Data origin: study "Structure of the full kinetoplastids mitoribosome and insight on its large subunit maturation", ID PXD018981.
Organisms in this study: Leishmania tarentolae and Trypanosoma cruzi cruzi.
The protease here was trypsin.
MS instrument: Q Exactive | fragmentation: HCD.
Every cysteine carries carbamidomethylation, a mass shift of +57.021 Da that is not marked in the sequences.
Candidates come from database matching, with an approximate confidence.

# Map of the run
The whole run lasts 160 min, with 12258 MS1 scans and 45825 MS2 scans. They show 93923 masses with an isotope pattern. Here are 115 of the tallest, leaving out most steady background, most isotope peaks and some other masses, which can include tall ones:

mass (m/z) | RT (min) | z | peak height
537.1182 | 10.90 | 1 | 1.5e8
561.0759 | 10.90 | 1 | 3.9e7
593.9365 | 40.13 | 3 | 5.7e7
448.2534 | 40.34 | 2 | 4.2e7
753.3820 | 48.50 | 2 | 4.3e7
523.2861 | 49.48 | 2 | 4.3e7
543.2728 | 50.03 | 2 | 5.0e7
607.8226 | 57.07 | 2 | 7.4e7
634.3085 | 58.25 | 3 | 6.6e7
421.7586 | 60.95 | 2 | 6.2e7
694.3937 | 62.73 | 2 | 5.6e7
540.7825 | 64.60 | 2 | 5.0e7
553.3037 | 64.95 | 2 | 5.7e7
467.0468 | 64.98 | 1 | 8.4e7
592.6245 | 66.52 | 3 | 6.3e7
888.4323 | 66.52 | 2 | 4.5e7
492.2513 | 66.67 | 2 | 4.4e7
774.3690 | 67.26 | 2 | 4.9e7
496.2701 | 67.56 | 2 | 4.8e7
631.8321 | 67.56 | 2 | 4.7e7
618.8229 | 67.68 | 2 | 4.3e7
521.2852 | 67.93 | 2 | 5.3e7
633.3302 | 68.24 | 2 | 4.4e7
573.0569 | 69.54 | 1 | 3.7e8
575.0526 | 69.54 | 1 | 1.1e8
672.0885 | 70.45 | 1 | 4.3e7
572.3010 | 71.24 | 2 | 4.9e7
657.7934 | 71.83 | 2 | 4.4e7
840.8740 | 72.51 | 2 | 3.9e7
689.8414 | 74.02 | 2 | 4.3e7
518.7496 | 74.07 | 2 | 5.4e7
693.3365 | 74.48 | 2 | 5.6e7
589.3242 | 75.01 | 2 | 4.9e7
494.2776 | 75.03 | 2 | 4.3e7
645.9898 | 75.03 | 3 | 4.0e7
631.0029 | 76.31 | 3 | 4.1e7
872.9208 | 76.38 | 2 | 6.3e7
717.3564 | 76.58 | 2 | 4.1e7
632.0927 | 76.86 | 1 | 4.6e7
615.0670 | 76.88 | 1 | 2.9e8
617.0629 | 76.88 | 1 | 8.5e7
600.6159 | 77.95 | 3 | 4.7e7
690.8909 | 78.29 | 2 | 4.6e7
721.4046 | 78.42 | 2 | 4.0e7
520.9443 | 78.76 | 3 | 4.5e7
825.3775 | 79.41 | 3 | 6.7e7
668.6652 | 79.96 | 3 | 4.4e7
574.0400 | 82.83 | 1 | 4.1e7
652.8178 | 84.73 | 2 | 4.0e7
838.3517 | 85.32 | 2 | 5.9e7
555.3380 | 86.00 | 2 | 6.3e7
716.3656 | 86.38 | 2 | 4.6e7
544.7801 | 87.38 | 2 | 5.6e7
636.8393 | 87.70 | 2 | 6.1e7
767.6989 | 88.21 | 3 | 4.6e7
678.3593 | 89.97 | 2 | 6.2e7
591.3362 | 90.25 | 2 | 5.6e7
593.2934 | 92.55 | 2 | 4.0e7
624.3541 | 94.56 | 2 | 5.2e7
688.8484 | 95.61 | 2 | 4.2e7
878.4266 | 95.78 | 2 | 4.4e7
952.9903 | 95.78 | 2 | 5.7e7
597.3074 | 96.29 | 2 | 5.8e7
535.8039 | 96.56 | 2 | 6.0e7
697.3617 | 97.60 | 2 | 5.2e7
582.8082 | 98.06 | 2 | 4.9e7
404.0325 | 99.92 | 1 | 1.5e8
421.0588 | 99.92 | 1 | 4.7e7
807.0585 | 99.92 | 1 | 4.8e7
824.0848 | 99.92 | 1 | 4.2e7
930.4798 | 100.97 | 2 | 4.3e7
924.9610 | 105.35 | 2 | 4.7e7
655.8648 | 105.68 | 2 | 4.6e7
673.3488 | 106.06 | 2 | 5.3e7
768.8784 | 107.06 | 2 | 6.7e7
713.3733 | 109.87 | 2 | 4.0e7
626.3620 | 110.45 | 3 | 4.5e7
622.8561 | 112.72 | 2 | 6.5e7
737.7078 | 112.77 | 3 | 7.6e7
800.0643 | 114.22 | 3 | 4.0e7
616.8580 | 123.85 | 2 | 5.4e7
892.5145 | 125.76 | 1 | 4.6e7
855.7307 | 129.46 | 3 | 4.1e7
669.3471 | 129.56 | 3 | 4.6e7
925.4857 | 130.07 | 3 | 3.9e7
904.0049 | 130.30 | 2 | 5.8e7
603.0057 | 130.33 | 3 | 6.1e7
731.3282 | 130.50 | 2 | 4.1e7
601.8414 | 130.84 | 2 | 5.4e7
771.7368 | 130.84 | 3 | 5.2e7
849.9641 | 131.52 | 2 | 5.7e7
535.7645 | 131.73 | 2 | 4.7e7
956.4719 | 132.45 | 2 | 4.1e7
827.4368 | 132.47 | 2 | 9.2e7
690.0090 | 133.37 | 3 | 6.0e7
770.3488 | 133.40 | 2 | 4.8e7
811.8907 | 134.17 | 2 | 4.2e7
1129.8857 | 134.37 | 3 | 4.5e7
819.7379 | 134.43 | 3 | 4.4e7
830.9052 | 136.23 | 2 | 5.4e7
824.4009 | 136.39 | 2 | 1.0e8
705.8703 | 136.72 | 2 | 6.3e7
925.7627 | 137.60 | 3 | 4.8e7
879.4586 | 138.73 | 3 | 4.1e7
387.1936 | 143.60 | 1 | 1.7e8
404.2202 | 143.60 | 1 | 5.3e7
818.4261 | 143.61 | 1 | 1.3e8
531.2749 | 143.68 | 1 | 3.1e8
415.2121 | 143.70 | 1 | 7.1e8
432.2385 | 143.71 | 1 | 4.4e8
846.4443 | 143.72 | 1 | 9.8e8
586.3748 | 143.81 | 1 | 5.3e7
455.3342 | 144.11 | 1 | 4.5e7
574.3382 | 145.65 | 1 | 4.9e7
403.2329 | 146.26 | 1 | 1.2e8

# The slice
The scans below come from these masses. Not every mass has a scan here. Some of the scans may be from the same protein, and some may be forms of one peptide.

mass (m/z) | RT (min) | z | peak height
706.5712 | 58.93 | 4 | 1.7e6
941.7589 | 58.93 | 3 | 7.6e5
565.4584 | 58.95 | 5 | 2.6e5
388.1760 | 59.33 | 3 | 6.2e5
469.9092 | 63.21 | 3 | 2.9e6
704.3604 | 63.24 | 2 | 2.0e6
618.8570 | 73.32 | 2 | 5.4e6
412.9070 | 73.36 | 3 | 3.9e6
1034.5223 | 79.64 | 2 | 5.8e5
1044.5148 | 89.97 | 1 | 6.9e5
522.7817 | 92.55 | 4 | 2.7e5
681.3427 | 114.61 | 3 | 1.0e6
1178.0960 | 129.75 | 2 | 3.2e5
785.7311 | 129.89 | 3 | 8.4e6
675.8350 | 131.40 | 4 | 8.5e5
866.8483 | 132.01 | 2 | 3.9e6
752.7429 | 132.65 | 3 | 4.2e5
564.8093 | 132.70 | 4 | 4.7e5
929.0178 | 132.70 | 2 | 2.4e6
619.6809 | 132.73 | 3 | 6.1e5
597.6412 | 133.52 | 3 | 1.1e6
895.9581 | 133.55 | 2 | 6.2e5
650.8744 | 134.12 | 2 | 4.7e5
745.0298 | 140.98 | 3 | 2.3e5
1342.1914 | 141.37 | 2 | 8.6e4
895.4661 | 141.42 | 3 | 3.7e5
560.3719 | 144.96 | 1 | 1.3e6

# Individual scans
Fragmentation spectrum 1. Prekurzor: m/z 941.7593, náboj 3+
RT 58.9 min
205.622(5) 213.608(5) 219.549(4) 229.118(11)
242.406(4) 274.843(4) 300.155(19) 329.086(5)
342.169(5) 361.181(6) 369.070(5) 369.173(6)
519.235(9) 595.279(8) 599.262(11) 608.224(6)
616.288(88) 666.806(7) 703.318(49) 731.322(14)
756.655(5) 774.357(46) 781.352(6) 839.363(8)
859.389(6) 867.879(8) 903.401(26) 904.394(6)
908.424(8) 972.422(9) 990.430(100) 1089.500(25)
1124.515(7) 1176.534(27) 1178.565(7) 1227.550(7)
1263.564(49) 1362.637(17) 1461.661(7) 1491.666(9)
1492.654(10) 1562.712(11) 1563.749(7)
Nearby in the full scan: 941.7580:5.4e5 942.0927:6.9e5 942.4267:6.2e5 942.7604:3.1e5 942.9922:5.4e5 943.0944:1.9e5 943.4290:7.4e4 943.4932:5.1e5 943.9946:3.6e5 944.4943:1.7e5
Interpretation: LDAASHEDREHAEVSSVSEASPPCSR
ID confidence: confident
Peak identities:
229.118: b2
300.155: b3
519.235: y4
595.279: b6
599.262: y5-NH3
616.288: y5
666.806: b12++
703.318: y6
731.322: b13++
774.357: y7
839.363: b8
867.879: b16++
903.401: y8
908.424: b17-H2O++
972.422: y9-H2O
990.430: y9
1089.500: y10
1176.534: y11
1263.564: y12
1362.637: y13
1491.666: y14
1562.712: y15

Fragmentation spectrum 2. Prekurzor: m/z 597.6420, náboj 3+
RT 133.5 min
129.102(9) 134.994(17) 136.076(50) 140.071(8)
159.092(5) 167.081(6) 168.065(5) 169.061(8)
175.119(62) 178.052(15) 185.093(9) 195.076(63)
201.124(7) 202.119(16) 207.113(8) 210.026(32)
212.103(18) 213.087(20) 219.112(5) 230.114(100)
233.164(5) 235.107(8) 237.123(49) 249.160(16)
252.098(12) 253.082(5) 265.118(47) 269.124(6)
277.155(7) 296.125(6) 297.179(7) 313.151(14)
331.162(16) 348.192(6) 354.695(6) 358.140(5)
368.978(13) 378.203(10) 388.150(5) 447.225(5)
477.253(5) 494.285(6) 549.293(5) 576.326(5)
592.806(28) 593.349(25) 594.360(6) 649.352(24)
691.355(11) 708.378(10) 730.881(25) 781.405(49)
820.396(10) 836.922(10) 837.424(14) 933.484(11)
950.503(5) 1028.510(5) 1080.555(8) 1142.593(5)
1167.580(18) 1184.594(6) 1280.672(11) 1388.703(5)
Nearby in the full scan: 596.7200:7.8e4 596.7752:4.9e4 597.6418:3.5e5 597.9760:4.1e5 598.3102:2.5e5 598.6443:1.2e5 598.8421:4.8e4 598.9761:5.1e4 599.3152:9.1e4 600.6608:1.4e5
Interpretation: TQTYLSFLEDVYRR
ID confidence: confident
Peak identities:
136.076: imm(Y)
175.119: y1
201.124: LS internal
202.119: a2
207.113: SF-CO internal
212.103: b2-H2O
213.087: b2-NH3
230.114: b2
235.107: SF internal
237.123: TY-CO internal
249.160: YL-CO internal
265.118: TY internal
277.155: YL internal
297.179: y4++
313.151: b3-H2O
331.162: b3
348.192: LSF internal
354.695: y5++
378.203: TYL internal
477.253: y3-NH3
494.285: y3
549.293: y8++
576.326: y4-NH3
592.806: y9++
593.349: y4
649.352: y10++
691.355: y5-NH3
708.378: y5
730.881: y11++
781.405: y12++
820.396: y6-NH3
836.922: y13-NH3++
837.424: y6
933.484: y7-NH3
950.503: y7
1080.555: y8-NH3
1167.580: y9-NH3
1184.594: y9
1280.672: y10-NH3

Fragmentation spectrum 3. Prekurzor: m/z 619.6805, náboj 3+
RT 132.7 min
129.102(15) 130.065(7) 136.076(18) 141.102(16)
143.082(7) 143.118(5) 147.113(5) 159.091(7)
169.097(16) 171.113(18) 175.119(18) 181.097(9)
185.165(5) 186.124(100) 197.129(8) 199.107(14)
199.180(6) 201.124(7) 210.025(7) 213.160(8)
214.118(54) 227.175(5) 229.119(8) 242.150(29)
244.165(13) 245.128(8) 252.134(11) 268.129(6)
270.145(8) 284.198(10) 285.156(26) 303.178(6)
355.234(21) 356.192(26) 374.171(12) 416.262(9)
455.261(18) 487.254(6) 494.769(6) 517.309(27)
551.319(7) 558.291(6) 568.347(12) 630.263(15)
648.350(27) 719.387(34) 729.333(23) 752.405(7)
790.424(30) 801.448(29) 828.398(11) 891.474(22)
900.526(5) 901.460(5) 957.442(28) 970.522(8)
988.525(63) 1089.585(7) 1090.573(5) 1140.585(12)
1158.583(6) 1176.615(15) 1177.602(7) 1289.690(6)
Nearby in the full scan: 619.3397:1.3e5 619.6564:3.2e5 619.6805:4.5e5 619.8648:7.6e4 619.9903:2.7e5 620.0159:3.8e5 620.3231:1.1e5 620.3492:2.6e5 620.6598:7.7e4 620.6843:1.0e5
Interpretation: NVAAVLLSTPTAAMTLQR
ID confidence: confident
Peak identities:
143.082: AA internal
143.118: VA-CO internal
171.113: VA internal
175.119: y1
181.097: TP-H2O internal
185.165: VL-CO internal
186.124: a2
199.107: TP internal
199.180: LL-CO internal
201.124: LS internal
213.160: VL internal
214.118: b2
227.175: LL internal
242.150: LQ internal
252.134: PTA-H2O internal
268.129: b3-NH3
270.145: PTA internal
284.198: AVL internal
285.156: b3
303.178: y2
355.234: AAVL internal
356.192: b4
416.262: y3
455.261: b5
494.769: y9++
517.309: y4
551.319: b6-NH3
568.347: b6
648.350: y5
719.387: y6
790.424: y7
891.474: y8
970.522: y9-H2O
988.525: y9
1176.615: y11
1289.690: y12
Probable co-eluting peptide: GRDWDVVEVPFELAPK (3+), giving y1 147.113, y2 244.165, b5 630.263, b6 729.333, y7 801.448, b7 828.398, y8 900.526, b8 957.442

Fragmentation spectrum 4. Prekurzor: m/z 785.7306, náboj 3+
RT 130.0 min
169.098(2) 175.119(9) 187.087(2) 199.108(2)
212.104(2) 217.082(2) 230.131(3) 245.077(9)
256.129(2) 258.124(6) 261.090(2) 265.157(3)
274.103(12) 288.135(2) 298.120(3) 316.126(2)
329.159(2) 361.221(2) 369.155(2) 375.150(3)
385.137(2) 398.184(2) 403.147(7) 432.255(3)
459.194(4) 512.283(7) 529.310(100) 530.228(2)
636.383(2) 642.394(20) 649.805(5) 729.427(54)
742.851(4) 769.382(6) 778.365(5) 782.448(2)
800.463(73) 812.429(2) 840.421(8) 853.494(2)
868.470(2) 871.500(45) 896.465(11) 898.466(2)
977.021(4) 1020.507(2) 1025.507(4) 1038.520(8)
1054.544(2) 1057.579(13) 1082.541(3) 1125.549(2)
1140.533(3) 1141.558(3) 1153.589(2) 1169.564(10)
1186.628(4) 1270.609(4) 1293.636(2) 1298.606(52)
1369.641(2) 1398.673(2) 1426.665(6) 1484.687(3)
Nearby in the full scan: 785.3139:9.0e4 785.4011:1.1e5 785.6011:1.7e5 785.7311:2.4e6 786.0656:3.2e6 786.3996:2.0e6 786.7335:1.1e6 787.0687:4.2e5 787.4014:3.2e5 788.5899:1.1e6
Interpretation: SADEPLRAPTMEWAASLPASVR
ID confidence: confident
Peak identities:
169.098: AP internal
175.119: y1
199.108: PT internal
217.082: DE-CO internal
245.077: DE internal
256.129: PAS internal
258.124: WA internal
261.090: ME internal
265.157: y5++
274.103: b3
329.159: WAA internal
361.221: y3
375.150: a4
385.137: b4-H2O
403.147: b4
432.255: y4
459.194: PTME internal
512.283: y5-NH3
529.310: y5
636.383: PLRAPT internal
642.394: y6
649.805: b12++
729.427: y7
742.851: b13++
769.382: b7
778.365: b14++
782.448: y8-H2O
800.463: y8
812.429: a8
840.421: b8
853.494: y9-H2O
871.500: y9
977.021: y18++
1020.507: b10-H2O
1038.520: b10
1057.579: y10
1169.564: b11
1186.628: y11
1270.609: a12
1298.606: b12
1484.687: b13

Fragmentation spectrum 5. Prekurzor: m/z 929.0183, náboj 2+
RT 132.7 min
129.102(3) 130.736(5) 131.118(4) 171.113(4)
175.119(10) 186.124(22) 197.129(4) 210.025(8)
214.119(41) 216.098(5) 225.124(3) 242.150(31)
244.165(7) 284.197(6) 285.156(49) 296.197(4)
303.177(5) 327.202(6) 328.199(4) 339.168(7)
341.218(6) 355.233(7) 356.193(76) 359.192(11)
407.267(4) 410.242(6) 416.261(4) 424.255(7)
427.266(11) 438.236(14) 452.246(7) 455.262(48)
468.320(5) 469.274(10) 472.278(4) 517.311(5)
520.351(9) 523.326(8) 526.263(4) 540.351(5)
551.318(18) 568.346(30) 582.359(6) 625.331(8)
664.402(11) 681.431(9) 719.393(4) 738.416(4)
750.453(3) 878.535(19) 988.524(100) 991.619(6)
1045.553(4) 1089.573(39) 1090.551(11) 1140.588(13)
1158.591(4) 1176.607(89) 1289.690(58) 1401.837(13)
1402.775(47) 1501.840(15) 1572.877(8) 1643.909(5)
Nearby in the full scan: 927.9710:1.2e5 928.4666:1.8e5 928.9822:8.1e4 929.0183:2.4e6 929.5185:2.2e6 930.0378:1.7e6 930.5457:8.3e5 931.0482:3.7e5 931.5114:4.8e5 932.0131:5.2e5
The same neutral mass as scan 3, in a different charge state and at about the same time. Recurring here: that scan's y1, y2, y3, y4, y6, y9, y11 and y12.
Interpretation: NVAAVLLSTPTAAMTLQR
ID confidence: confident
Peak identities:
171.113: VA internal
175.119: y1
186.124: a2
214.119: b2
284.197: AVL internal
285.156: b3
303.177: y2
328.199: a4
339.168: b4-NH3
341.218: VAAV internal
355.233: AAVL internal
356.193: b4
416.261: y3
427.266: a5
438.236: b5-NH3
455.262: b5
517.311: y4
540.351: a6
551.318: b6-NH3
568.346: b6
664.402: b7-NH3
681.431: b7
719.393: y6
750.453: b8-H2O
988.524: y9
1089.573: y10
1158.591: y11-H2O
1176.607: y11
1289.690: y12
1402.775: y13
1501.840: y14
1572.877: y15
1643.909: y16
Probable co-eluting peptide: LQNTPDVVLPPLVIPDK (2+), giving b2 242.150, y3 359.192, y4 472.278, y8 878.535, y9 991.619, y13 1401.837

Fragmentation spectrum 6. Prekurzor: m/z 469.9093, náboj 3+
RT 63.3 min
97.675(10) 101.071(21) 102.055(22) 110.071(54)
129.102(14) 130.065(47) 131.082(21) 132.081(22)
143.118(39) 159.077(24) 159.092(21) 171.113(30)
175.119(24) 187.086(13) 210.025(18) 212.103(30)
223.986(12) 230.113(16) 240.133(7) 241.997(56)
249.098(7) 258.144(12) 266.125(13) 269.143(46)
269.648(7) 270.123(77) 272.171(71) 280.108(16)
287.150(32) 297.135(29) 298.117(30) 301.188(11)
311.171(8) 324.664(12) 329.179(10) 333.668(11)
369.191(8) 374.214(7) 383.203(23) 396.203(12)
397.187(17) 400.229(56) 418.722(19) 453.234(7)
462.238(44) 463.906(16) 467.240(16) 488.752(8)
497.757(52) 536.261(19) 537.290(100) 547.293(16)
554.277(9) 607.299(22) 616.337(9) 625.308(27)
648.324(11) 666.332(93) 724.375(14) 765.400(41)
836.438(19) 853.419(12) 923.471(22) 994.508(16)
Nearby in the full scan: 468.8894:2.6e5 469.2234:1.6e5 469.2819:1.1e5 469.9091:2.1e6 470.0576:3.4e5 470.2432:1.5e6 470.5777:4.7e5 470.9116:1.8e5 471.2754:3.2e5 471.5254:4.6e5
Interpretation: QWVASAVEHQPR
ID confidence: confident
Peak identities:
101.071: a1
102.055: imm(E)
110.071: imm(H)
131.082: AS-CO internal
143.118: VA-CO internal
159.077: AS internal
159.092: imm(W)
171.113: VA internal
175.119: y1
212.103: ASA-H2O internal
230.113: ASA internal
240.133: VAS-H2O internal
258.144: VAS internal
266.125: HQ internal
272.171: y2
287.150: a2
297.135: b2-H2O
298.117: b2-NH3
324.664: y5-H2O++
329.179: VASA internal
333.668: y5++
383.203: y6++
396.203: b3-H2O
397.187: b3-NH3
400.229: y3
418.722: y7++
453.234: y8-H2O++
462.238: y8++
463.906: prec-H2O+++
467.240: b4-H2O
488.752: y9-H2O++
497.757: y9++
537.290: y4
547.293: y10++
554.277: b5-H2O
625.308: b6-H2O
648.324: y5-H2O
666.332: y5
724.375: b7-H2O
765.400: y6
836.438: y7
853.419: b8-H2O
923.471: y8
994.508: y9

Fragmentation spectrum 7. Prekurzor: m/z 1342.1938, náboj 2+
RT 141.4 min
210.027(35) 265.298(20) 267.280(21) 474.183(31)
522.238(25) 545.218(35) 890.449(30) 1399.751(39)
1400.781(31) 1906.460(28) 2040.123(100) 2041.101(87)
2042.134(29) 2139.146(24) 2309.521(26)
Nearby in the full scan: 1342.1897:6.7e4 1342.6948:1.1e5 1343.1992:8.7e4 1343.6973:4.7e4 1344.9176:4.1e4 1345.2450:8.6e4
Interpretation: DTAADAVPLLETSPWLLSVCQAGIR
ID confidence: possible
Peak identities:
474.183: b5
545.218: b6
890.449: y8
1399.751: y12
2139.146: y19

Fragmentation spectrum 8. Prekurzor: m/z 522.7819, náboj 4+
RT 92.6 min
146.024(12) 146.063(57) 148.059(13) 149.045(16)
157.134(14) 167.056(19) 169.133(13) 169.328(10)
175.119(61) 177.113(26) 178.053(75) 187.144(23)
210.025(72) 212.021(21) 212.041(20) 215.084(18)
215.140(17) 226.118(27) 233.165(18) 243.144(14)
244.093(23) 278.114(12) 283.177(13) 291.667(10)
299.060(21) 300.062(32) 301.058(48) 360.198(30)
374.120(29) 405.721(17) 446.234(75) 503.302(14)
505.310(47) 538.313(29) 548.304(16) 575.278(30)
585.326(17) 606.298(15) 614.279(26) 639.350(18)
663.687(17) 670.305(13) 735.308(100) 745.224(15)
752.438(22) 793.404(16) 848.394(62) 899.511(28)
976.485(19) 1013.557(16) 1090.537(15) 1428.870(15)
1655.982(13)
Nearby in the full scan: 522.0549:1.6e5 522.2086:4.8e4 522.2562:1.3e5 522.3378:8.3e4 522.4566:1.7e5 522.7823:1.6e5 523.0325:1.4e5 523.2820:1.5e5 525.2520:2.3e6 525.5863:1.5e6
Interpretation: VPNRAVTLFNKLCEPSSR
ID confidence: confident
Peak identities:
169.133: a2
175.119: y1
283.177: a3
446.234: y4
538.313: b5
548.304: b14+++
575.278: y5
663.687: y17+++
735.308: y6
848.394: y7
976.485: y8
1090.537: y9

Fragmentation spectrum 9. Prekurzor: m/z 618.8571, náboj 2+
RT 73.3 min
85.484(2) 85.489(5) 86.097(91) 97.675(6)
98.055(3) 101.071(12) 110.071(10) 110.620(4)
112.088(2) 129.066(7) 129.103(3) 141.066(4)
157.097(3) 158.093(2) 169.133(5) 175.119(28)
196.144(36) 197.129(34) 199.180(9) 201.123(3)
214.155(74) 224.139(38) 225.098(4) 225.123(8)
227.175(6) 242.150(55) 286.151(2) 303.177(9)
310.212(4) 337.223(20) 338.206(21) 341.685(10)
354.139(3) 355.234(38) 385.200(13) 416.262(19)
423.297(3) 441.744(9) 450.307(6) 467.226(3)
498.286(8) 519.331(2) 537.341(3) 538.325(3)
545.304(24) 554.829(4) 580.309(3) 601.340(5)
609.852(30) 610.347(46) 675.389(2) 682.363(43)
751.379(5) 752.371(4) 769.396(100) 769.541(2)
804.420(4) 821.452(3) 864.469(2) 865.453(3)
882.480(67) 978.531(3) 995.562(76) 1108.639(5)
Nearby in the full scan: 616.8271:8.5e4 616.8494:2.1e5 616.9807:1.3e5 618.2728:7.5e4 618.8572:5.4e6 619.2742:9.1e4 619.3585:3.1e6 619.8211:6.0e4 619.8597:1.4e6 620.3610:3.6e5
Interpretation: QLLLSHELQR
ID confidence: confident
Peak identities:
86.097: imm(L/I)
101.071: a1
110.071: imm(H)
112.088: imm(R-NH3)
158.093: y1-NH3
175.119: y1
199.180: LL-CO internal
201.123: LS internal
214.155: a2
224.139: b2-H2O
225.098: SH internal
225.123: b2-NH3
227.175: LL internal
242.150: b2
286.151: y2-NH3
303.177: y2
337.223: b3-H2O
338.206: b3-NH3
341.685: y5++
354.139: SHE internal
355.234: b3
385.200: y6++
416.262: y3
441.744: y7++
450.307: b4-H2O
467.226: LSHE internal
498.286: y8++
537.341: b5-H2O
538.325: b5-NH3
545.304: y4
554.829: y9++
609.852: prec-H2O++
610.347: prec-NH3++
675.389: b6-NH3
682.363: y5
751.379: y6-H2O
752.371: y6-NH3
769.396: y6
804.420: b7-NH3
821.452: b7
864.469: y7-H2O
865.453: y7-NH3
882.480: y7
978.531: y8-NH3
995.562: y8
1108.639: y9

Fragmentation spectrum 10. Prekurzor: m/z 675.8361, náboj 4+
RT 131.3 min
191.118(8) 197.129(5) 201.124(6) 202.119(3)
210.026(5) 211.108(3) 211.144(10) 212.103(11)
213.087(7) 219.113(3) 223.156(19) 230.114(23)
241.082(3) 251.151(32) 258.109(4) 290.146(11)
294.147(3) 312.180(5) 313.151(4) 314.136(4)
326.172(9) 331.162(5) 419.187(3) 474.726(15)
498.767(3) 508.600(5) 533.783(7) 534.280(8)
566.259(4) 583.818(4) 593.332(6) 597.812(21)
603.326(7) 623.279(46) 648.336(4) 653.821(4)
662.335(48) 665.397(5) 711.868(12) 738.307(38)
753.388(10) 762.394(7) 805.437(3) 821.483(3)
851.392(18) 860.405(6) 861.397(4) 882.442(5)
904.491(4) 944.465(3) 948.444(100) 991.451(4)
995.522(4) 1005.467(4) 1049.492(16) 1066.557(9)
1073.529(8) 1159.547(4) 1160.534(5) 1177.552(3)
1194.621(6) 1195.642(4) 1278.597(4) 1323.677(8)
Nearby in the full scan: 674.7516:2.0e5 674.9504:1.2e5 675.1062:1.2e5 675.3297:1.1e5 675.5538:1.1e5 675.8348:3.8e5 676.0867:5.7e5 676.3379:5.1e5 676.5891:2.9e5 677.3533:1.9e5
Interpretation: HLWRPFSAAQEVTQTPLDGFEDR
ID confidence: confident
Peak identities:
201.124: VT internal
202.119: TQ-CO internal
211.144: PL internal
212.103: TQ-H2O internal
223.156: a2
230.114: TQ internal
251.151: b2
258.109: QE internal
290.146: y2
313.151: TQT-H2O internal
326.172: PLD internal
331.162: TQT internal
419.187: y3
474.726: y8++
508.600: b13+++
533.783: b9++
566.259: y4
593.332: b4
597.812: b10++
623.279: y5
653.821: b11-NH3++
662.335: b11++
711.868: b12++
738.307: y6
753.388: b13-H2O++
762.394: b13++
851.392: y7
948.444: y8
995.522: b8
1049.492: y9
1066.557: b9
1159.547: y10-H2O
1160.534: y10-NH3
1177.552: y10
1194.621: b10
1278.597: y11

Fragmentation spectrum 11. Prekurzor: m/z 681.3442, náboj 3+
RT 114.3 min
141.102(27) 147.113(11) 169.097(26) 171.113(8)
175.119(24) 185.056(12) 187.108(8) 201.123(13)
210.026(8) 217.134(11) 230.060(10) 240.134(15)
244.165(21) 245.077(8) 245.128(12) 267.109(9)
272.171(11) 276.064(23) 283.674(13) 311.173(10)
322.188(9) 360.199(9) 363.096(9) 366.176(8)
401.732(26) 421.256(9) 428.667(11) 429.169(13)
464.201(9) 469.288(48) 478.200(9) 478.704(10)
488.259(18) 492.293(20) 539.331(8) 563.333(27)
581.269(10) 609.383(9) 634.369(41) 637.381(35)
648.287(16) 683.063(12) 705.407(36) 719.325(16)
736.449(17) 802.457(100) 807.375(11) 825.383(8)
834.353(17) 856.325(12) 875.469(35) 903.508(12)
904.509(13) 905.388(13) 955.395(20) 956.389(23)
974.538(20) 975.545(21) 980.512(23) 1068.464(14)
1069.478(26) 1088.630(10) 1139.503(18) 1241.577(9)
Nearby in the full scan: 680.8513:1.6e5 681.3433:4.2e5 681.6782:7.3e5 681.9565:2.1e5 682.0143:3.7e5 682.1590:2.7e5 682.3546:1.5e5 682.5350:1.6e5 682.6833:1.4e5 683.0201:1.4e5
Interpretation: CDSGAVHEVLATPAAAAVFR
ID confidence: confident
Peak identities:
141.102: PA-CO internal
169.097: PA internal
171.113: AV internal
175.119: y1
240.134: PAA internal
267.109: HE internal
276.064: b2
311.173: PAAA internal
322.188: y2
363.096: b3
366.176: VHE internal
401.732: y8++
421.256: y3
428.667: b8++
478.200: b9++
478.704: b9++ 13C
492.293: y4
563.333: y5
634.369: y6
705.407: y7
802.457: y8
856.325: b8
875.469: y18-NH3++
903.508: y9
904.509: y9 13C
955.395: b9
974.538: y10
975.545: y10 13C
1139.503: b11

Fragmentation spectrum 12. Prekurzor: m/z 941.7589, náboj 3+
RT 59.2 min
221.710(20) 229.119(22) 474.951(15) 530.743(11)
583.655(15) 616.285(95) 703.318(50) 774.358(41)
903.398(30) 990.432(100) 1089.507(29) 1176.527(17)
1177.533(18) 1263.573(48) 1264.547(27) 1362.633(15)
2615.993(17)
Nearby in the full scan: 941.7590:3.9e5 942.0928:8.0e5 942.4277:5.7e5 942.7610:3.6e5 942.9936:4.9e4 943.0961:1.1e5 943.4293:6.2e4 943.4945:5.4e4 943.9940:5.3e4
The same precursor as scan 1 and at about the same time. Shared peaks include that scan's y6, y7, y8, y9, y10, y11, y12 and y13.
Interpretation: LDAASHEDREHAEVSSVSEASPPCSR
ID confidence: probable
Peak identities:
229.119: b2
616.285: y5
703.318: y6
774.358: y7
903.398: y8
990.432: y9
1089.507: y10
1176.527: y11
1177.533: y11 13C
1263.573: y12
1362.633: y13

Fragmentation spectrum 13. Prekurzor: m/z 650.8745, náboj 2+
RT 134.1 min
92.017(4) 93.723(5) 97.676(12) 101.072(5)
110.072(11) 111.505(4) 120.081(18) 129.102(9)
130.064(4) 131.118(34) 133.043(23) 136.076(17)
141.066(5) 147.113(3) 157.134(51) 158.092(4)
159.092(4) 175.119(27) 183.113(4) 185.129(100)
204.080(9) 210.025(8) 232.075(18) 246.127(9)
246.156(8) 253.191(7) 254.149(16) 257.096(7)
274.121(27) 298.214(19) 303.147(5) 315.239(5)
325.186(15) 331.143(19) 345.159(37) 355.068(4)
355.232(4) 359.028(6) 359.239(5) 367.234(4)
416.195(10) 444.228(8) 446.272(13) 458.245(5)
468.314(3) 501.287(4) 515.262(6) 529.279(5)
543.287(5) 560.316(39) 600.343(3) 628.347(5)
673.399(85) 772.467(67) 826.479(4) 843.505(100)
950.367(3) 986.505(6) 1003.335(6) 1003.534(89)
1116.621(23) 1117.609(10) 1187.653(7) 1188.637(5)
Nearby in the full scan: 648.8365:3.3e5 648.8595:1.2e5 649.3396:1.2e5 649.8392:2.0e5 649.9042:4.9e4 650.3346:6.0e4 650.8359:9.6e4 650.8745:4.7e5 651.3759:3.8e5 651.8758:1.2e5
Interpretation: LALCAVLNSLAR
ID confidence: confident
Peak identities:
133.043: imm(C(cam))
157.134: a2
158.092: y1-NH3
175.119: y1
185.129: b2
204.080: CA-CO internal
232.075: CA internal
246.127: LC-CO internal
246.156: y2
274.121: LC internal
298.214: b3
331.143: CAV internal
345.159: ALC internal
359.239: y3
416.195: ALCA internal
444.228: LCAV internal
446.272: y4
458.245: b4
501.287: a5
529.279: b5
543.287: y5-NH3
560.316: y5
628.347: b6
673.399: y6
772.467: y7
826.479: y8-NH3
843.505: y8
986.505: y9-NH3
1003.534: y9
1116.621: y10
1187.653: y11

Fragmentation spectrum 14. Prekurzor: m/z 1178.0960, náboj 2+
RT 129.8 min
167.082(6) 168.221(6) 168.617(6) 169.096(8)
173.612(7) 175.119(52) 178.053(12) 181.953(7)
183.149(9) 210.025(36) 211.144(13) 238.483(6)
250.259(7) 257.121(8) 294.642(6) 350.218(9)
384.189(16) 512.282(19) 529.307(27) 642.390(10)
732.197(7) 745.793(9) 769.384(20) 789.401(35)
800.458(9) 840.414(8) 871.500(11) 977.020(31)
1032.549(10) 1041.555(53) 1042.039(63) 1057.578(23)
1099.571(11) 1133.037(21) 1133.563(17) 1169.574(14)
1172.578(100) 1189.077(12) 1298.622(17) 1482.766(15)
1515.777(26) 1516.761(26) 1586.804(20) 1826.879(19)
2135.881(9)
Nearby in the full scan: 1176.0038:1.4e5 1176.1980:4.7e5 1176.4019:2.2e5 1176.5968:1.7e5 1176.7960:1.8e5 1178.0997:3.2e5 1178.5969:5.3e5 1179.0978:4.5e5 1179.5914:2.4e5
The same neutral mass as scan 4, in a different charge state and at about the same time. Shared peaks include scan 4's b12, y1, y5, y6, y8, y9, y10 and y18++.
Interpretation: SADEPLRAPTMEWAASLPASVR
ID confidence: confident
Peak identities:
169.096: AP internal
175.119: y1
183.149: PL-CO internal
211.144: PL internal
512.282: y5-NH3
529.307: y5
642.390: y6
769.384: b7
800.458: y8
840.414: b8
871.500: y9
977.020: y18++
1032.549: y19-H2O++
1041.555: y19++
1057.578: y10
1169.574: b11
1298.622: b12
1515.777: y14
1586.804: y15
1826.879: b17

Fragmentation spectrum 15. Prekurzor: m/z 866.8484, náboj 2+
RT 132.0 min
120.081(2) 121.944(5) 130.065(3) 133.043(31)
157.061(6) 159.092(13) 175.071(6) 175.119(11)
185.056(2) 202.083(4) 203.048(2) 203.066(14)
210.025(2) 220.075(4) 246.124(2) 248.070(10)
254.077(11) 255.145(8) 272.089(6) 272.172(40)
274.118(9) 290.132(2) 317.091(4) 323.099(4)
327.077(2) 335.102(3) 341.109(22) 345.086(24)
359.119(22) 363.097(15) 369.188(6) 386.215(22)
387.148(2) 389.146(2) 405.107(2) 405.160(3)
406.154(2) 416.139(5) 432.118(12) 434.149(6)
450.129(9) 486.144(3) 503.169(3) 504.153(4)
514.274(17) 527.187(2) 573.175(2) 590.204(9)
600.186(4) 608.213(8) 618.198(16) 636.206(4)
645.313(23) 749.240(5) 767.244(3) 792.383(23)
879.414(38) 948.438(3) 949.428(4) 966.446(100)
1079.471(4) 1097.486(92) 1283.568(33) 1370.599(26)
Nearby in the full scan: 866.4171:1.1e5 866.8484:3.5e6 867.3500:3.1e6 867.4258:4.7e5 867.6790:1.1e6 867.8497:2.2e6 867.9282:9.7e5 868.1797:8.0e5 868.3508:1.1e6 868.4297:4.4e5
Interpretation: DSCSWMSSFMQNPR
ID confidence: confident
Peak identities:
120.081: imm(F)
133.043: imm(C(cam))
159.092: imm(W)
175.071: a2
175.119: y1
185.056: b2-H2O
203.066: b2
220.075: SC-CO internal
246.124: SW-CO internal
248.070: SC internal
255.145: y2-NH3
272.172: y2
274.118: SW internal
335.102: a3
345.086: b3-H2O
363.097: b3
369.188: y3-NH3
386.215: y3
387.148: SWM-H2O internal
405.160: SWM internal
416.139: CSW-H2O internal
432.118: b4-H2O
434.149: CSW internal
450.129: b4
514.274: y4
608.213: a5
618.198: b5-H2O
636.206: b5
645.313: y5
749.240: b6-H2O
767.244: b6
792.383: y6
879.414: y7
948.438: y8-H2O
949.428: y8-NH3
966.446: y8
1079.471: y9-H2O
1097.486: y9
1283.568: y10
1370.599: y11

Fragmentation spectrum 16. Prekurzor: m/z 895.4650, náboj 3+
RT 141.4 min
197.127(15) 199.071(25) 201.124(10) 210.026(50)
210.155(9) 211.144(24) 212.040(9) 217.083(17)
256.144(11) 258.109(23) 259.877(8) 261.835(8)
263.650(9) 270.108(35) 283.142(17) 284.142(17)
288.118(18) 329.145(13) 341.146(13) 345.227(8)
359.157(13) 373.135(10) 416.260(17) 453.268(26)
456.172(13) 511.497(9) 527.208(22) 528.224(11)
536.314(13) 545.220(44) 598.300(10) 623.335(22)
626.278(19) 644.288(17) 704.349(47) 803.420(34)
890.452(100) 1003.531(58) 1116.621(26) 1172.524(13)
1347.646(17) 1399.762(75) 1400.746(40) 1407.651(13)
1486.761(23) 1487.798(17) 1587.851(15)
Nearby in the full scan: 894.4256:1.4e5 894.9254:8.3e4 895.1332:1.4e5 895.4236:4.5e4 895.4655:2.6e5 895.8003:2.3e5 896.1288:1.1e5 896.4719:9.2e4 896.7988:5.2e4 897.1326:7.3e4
Interpretation: DTAADAVPLLETSPWLLSVCQAGIR via the M+1 peak
ID confidence: confident
Peak identities:
197.127: VP internal
199.071: b2-H2O
201.124: LS internal
211.144: PL internal
217.083: b2
256.144: PW-CO internal
258.109: AAD internal
270.108: b3-H2O
284.142: PW internal
288.118: b3
329.145: AADA internal
341.146: b4-H2O
345.227: y3
359.157: b4
416.260: y4
453.268: PLLE internal
456.172: b5-H2O
527.208: b6-H2O
545.220: b6
626.278: b7-H2O
644.288: b7
704.349: y6
803.420: y7
890.452: y8
1003.531: y9
1116.621: y10
1399.762: y12
1486.761: y13
1587.851: y14

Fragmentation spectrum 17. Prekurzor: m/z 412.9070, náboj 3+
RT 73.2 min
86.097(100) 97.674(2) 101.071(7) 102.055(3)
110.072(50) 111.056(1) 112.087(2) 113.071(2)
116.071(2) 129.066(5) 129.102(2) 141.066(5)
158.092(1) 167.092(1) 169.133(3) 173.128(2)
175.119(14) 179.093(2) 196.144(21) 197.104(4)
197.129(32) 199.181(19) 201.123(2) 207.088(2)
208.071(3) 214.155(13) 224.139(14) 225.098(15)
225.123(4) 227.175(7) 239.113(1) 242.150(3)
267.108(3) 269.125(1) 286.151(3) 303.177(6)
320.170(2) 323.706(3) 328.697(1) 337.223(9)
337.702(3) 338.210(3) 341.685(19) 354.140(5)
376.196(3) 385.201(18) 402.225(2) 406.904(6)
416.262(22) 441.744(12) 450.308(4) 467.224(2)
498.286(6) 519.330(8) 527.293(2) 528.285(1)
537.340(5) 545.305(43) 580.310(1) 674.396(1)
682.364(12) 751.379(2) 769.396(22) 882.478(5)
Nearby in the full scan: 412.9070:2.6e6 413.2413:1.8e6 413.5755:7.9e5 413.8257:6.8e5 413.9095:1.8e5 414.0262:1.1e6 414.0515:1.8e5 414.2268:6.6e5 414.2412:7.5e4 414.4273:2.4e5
Same neutral mass as scan 9, at another charge and at about the same time. Recurring here: scan 9's y4, y5, y5++, y6, y6++, y7, y7++ and y8++.
Interpretation: QLLLSHELQR
ID confidence: confident
Peak identities:
86.097: imm(L/I)
101.071: a1
102.055: imm(E)
110.072: imm(H)
112.087: imm(R-NH3)
158.092: y1-NH3
173.128: LS-CO internal
175.119: y1
197.104: SH-CO internal
199.181: LL-CO internal
201.123: LS internal
207.088: SH-H2O internal
214.155: a2
224.139: b2-H2O
225.098: SH internal
225.123: b2-NH3
227.175: LL internal
239.113: HE-CO internal
242.150: b2
267.108: HE internal
286.151: y2-NH3
303.177: y2
337.223: b3-H2O
337.702: b6-H2O++
338.210: b3-NH3
341.685: y5++
354.140: SHE internal
376.196: y6-H2O++
385.201: y6++
402.225: b7-H2O++
406.904: prec-H2O+++
416.262: y3
441.744: y7++
450.308: b4-H2O
467.224: LSHE internal
498.286: y8++
527.293: y4-H2O
537.340: b5-H2O
545.305: y4
674.396: b6-H2O
682.364: y5
751.379: y6-H2O
769.396: y6
882.478: y7

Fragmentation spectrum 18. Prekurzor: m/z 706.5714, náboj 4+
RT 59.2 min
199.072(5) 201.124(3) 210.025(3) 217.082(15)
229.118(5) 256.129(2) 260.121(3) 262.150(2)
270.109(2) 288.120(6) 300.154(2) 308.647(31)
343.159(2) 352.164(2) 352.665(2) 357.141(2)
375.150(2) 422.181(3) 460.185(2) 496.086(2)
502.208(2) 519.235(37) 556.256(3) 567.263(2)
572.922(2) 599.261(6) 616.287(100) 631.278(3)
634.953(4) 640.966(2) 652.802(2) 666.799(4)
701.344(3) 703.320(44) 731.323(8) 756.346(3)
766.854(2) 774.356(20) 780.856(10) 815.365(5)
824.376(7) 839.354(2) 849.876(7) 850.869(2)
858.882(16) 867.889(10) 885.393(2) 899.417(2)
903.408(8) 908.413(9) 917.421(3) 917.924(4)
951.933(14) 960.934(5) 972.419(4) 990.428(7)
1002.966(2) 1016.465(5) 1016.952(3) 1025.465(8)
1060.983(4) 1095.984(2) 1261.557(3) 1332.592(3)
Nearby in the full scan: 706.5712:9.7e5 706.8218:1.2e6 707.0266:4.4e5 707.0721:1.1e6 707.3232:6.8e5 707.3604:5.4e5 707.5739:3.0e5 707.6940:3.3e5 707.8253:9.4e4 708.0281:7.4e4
The same neutral mass as scan 1, in a different charge state and at about the same time. The peaks in common include scan 1's b13++, b16++, y4, y5, y6, y7, y8 and y9.
Interpretation: LDAASHEDREHAEVSSVSEASPPCSR
ID confidence: confident
Peak identities:
199.072: SE-H2O internal
201.124: a2
217.082: SE internal
229.118: b2
256.129: ASP internal
260.121: y4++
262.150: y2
270.109: SEA-H2O internal
288.120: SEA internal
300.154: b3
308.647: y5++
343.159: y6-H2O++
352.164: y6++
375.150: SEAS internal
422.181: y3
502.208: y4-NH3
519.235: y4
567.263: y16+++
599.261: y5-NH3
616.287: y5
631.278: b11++
640.966: b18+++
666.799: b12++
703.320: y6
731.323: b13++
756.346: y7-H2O
774.356: y7
780.856: b14++
815.365: b15-H2O++
824.376: b15++
839.354: b8
858.882: b16-H2O++
867.889: b16++
885.393: y8-H2O
903.408: y8
908.413: b17-H2O++
917.421: b17++
917.924: b17++ 13C
951.933: b18-H2O++
960.934: b18++
972.419: y9-H2O
990.428: y9
1016.465: b19-H2O++
1016.952: b19-NH3++
1025.465: b19++
1060.983: b20++
1095.984: b21-NH3++
1261.557: b11
1332.592: b12

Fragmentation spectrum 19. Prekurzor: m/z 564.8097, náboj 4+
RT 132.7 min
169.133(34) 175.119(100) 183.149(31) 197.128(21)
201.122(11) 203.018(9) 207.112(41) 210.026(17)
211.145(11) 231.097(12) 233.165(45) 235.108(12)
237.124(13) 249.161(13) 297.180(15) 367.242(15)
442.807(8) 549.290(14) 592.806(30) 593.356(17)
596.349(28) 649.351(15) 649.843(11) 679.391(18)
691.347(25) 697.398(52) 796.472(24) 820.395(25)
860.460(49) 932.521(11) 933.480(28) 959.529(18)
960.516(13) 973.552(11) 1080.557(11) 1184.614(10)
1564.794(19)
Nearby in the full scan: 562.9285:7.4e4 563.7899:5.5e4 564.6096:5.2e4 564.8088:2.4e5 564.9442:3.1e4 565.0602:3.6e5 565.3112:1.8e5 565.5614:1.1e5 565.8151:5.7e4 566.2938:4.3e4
Relative to scan 2, the neutral mass is about 465.31 Da heavier. Recurring here: that scan's y1, y4, y4++, y8++, y9, y9++ and y10++. Shifted by that mass: scan 2's b3 to 796.472 (b7 here).
Interpretation: VPLRTQTYLSFLEDVYRR
ID confidence: probable
Peak identities:
169.133: a2
175.119: y1
183.149: PL-CO internal
197.128: b2
201.122: LS internal
207.112: SF-CO internal
211.145: PL internal
235.108: SF internal
297.180: y4++
549.290: y8++
592.806: y9++
593.356: y4
596.349: PLRTQ internal
649.351: y10++
691.347: y5-NH3
697.398: PLRTQT internal
796.472: b7
820.395: y6-NH3
933.480: y7-NH3
959.529: b8
1080.557: y8-NH3
1184.614: y9

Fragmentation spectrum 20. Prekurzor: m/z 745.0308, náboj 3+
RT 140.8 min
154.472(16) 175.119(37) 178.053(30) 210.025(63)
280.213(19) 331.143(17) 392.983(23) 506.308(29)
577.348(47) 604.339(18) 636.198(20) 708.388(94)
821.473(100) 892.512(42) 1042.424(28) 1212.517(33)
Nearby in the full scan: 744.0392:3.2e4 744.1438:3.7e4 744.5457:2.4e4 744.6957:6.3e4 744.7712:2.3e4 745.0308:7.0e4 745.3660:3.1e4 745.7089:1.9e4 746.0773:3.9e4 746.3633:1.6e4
Interpretation: VCAVCHAEDVAQALMAAFIR via the M+1 peak
ID confidence: probable
Peak identities:
175.119: y1
331.143: b3
506.308: y4
577.348: y5
708.388: y6
821.473: y7
892.512: y8
1212.517: b11

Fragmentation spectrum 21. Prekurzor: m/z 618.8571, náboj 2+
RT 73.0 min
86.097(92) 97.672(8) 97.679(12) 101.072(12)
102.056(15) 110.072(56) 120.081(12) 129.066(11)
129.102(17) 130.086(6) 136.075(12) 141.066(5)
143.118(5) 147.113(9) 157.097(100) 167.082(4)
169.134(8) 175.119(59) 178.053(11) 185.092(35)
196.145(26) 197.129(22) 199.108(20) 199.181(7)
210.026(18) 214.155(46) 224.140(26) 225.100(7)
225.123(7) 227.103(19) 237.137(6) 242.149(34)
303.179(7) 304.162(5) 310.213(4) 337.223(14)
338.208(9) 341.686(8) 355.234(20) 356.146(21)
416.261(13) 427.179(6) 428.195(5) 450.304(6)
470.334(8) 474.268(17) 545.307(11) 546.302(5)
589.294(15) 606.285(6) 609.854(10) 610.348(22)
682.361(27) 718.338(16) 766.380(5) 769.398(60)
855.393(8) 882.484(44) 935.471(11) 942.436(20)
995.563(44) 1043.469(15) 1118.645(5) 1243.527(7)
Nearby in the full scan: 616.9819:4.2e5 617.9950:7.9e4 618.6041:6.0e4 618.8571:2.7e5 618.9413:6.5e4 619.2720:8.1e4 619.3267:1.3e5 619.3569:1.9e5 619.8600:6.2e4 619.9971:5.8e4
Same precursor as scan 9 and at about the same time. Shared peaks include scan 9's y2, y3, y4, y5, y5++, y6, y7 and y8.
Interpretation: QLLLSHELQR
ID confidence: confident
Peak identities:
86.097: imm(L/I)
101.072: a1
102.056: imm(E)
110.072: imm(H)
175.119: y1
214.155: a2
224.140: b2-H2O
225.100: SH internal
225.123: b2-NH3
242.149: b2
303.179: y2
337.223: b3-H2O
338.208: b3-NH3
341.686: y5++
355.234: b3
416.261: y3
450.304: b4-H2O
545.307: y4
609.854: prec-H2O++
610.348: prec-NH3++
682.361: y5
769.398: y6
882.484: y7
995.563: y8

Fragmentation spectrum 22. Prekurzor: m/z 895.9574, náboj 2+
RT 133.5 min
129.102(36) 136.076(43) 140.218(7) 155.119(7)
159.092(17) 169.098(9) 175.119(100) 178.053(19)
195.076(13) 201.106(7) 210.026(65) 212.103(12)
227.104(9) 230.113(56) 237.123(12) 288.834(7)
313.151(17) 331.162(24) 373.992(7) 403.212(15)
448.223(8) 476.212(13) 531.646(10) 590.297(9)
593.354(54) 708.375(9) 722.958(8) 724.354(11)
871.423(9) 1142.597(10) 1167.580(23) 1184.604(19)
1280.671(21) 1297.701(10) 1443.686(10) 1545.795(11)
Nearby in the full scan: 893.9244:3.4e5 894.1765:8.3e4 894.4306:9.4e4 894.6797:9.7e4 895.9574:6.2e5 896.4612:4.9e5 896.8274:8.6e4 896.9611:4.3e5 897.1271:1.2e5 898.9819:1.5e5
Same neutral mass as scan 2, in a different charge state and at about the same time. Shared peaks include that scan's b2, b3, y1, y4, y5 and y9.
Interpretation: TQTYLSFLEDVYRR
ID confidence: confident
Peak identities:
136.076: imm(Y)
175.119: y1
212.103: b2-H2O
230.113: b2
313.151: b3-H2O
331.162: b3
476.212: b4-H2O
593.354: y4
708.375: y5
1167.580: y9-NH3
1184.604: y9
1280.671: y10-NH3
1297.701: y10
1443.686: b12-NH3

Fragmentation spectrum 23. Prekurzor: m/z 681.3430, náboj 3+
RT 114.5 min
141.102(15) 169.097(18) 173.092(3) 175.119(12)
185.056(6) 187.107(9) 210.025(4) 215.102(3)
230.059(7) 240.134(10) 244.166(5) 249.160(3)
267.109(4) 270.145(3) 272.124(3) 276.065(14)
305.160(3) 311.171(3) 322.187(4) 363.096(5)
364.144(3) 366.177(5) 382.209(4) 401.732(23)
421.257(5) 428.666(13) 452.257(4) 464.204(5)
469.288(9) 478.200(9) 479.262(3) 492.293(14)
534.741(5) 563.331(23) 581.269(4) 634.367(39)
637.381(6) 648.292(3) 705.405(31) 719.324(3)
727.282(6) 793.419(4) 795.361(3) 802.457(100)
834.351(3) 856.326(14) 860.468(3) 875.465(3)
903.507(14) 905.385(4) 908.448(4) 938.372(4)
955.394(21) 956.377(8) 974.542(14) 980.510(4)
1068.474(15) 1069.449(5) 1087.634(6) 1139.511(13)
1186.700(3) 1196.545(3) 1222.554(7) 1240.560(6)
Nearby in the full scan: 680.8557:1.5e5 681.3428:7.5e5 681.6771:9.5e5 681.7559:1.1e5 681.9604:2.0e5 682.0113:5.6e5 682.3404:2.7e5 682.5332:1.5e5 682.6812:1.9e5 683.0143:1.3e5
The same precursor as scan 11 and at about the same time. Recurring here: that scan's y4, y5, y6, y7, y8, y8++, y9 and y10.
Interpretation: CDSGAVHEVLATPAAAAVFR
ID confidence: confident
Peak identities:
141.102: PA-CO internal
169.097: PA internal
173.092: AT internal
175.119: y1
240.134: PAA internal
267.109: HE internal
270.145: ATP internal
276.065: b2
305.160: y2-NH3
311.171: PAAA internal
322.187: y2
363.096: b3
364.144: b7++
366.177: VHE internal
382.209: PAAAA internal
401.732: y8++
421.257: y3
428.666: b8++
452.257: y9++
478.200: b9++
479.262: y10-NH3++
492.293: y4
534.741: b10++
563.331: y5
634.367: y6
705.405: y7
727.282: b7
802.457: y8
856.326: b8
875.465: y18-NH3++
903.507: y9
955.394: b9
974.542: y10
1068.474: b10
1087.634: y11
1139.511: b11
1186.700: y12
1222.554: b12-H2O
1240.560: b12

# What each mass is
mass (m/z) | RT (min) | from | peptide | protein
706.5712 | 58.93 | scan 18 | LDAASHEDREHAEVSSVSEASPPCSR | Uncharacterized protein (A0A640K8F8)
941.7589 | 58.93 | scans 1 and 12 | LDAASHEDREHAEVSSVSEASPPCSR | Uncharacterized protein (A0A640K8F8)
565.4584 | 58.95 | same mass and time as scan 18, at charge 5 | LDAASHEDREHAEVSSVSEASPPCSR | Uncharacterized protein (A0A640K8F8)
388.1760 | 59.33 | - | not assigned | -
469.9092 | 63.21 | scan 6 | QWVASAVEHQPR | Uncharacterized protein (A0A640K8F8)
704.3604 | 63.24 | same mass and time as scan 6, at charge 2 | QWVASAVEHQPR | Uncharacterized protein (A0A640K8F8)
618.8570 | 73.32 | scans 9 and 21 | QLLLSHELQR | Uncharacterized protein (A0A640K8F8)
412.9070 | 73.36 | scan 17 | QLLLSHELQR | Uncharacterized protein (A0A640K8F8)
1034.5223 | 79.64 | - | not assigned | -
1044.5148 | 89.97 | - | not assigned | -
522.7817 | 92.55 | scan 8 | VPNRAVTLFNKLCEPSSR | Uncharacterized protein (A0A640K8F8)
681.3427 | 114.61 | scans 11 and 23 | CDSGAVHEVLATPAAAAVFR | Uncharacterized protein (A0A640K8F8)
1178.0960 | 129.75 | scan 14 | SADEPLRAPTMEWAASLPASVR | Uncharacterized protein (A0A640K8F8)
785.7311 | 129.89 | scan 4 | SADEPLRAPTMEWAASLPASVR | Uncharacterized protein (A0A640K8F8)
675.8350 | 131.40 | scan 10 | HLWRPFSAAQEVTQTPLDGFEDR | Uncharacterized protein (A0A640K8F8)
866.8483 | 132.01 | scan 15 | DSCSWMSSFMQNPR | Uncharacterized protein (A0A640K8F8)
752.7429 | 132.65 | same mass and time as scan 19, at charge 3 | VPLRTQTYLSFLEDVYRR | Uncharacterized protein (A0A640K8F8)
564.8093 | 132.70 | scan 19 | VPLRTQTYLSFLEDVYRR | Uncharacterized protein (A0A640K8F8)
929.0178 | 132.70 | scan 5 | NVAAVLLSTPTAAMTLQR | Uncharacterized protein (A0A640K8F8)
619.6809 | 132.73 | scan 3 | NVAAVLLSTPTAAMTLQR | Uncharacterized protein (A0A640K8F8)
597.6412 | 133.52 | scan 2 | TQTYLSFLEDVYRR | Uncharacterized protein (A0A640K8F8)
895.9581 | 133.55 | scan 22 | TQTYLSFLEDVYRR | Uncharacterized protein (A0A640K8F8)
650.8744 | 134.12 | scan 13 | LALCAVLNSLAR | Uncharacterized protein (A0A640K8F8)
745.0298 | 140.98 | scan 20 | VCAVCHAEDVAQALMAAFIR via the M+1 peak | Uncharacterized protein (A0A640K8F8)
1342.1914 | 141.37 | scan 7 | DTAADAVPLLETSPWLLSVCQAGIR (uncertain) | Uncharacterized protein (A0A640K8F8), if the peptide is right
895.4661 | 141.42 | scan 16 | DTAADAVPLLETSPWLLSVCQAGIR via the M+1 peak | Uncharacterized protein (A0A640K8F8)
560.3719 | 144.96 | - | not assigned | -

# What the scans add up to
- Scans 1, 2, 3, 4, 5, 6, 8, 9, 10, 11, 12, 13, 14, 15, 16, 17, 18, 19, 20, 21, 22 and 23: 14 peptides of Uncharacterized protein (LtaPh_0200400, A0A640K8F8). These scans cover residues 157-181, 192-246, 343-362, 446-485, 533-562, 590-607, 615-632 and 716-747 of its 1102 residues. Scan 7 may belong here too.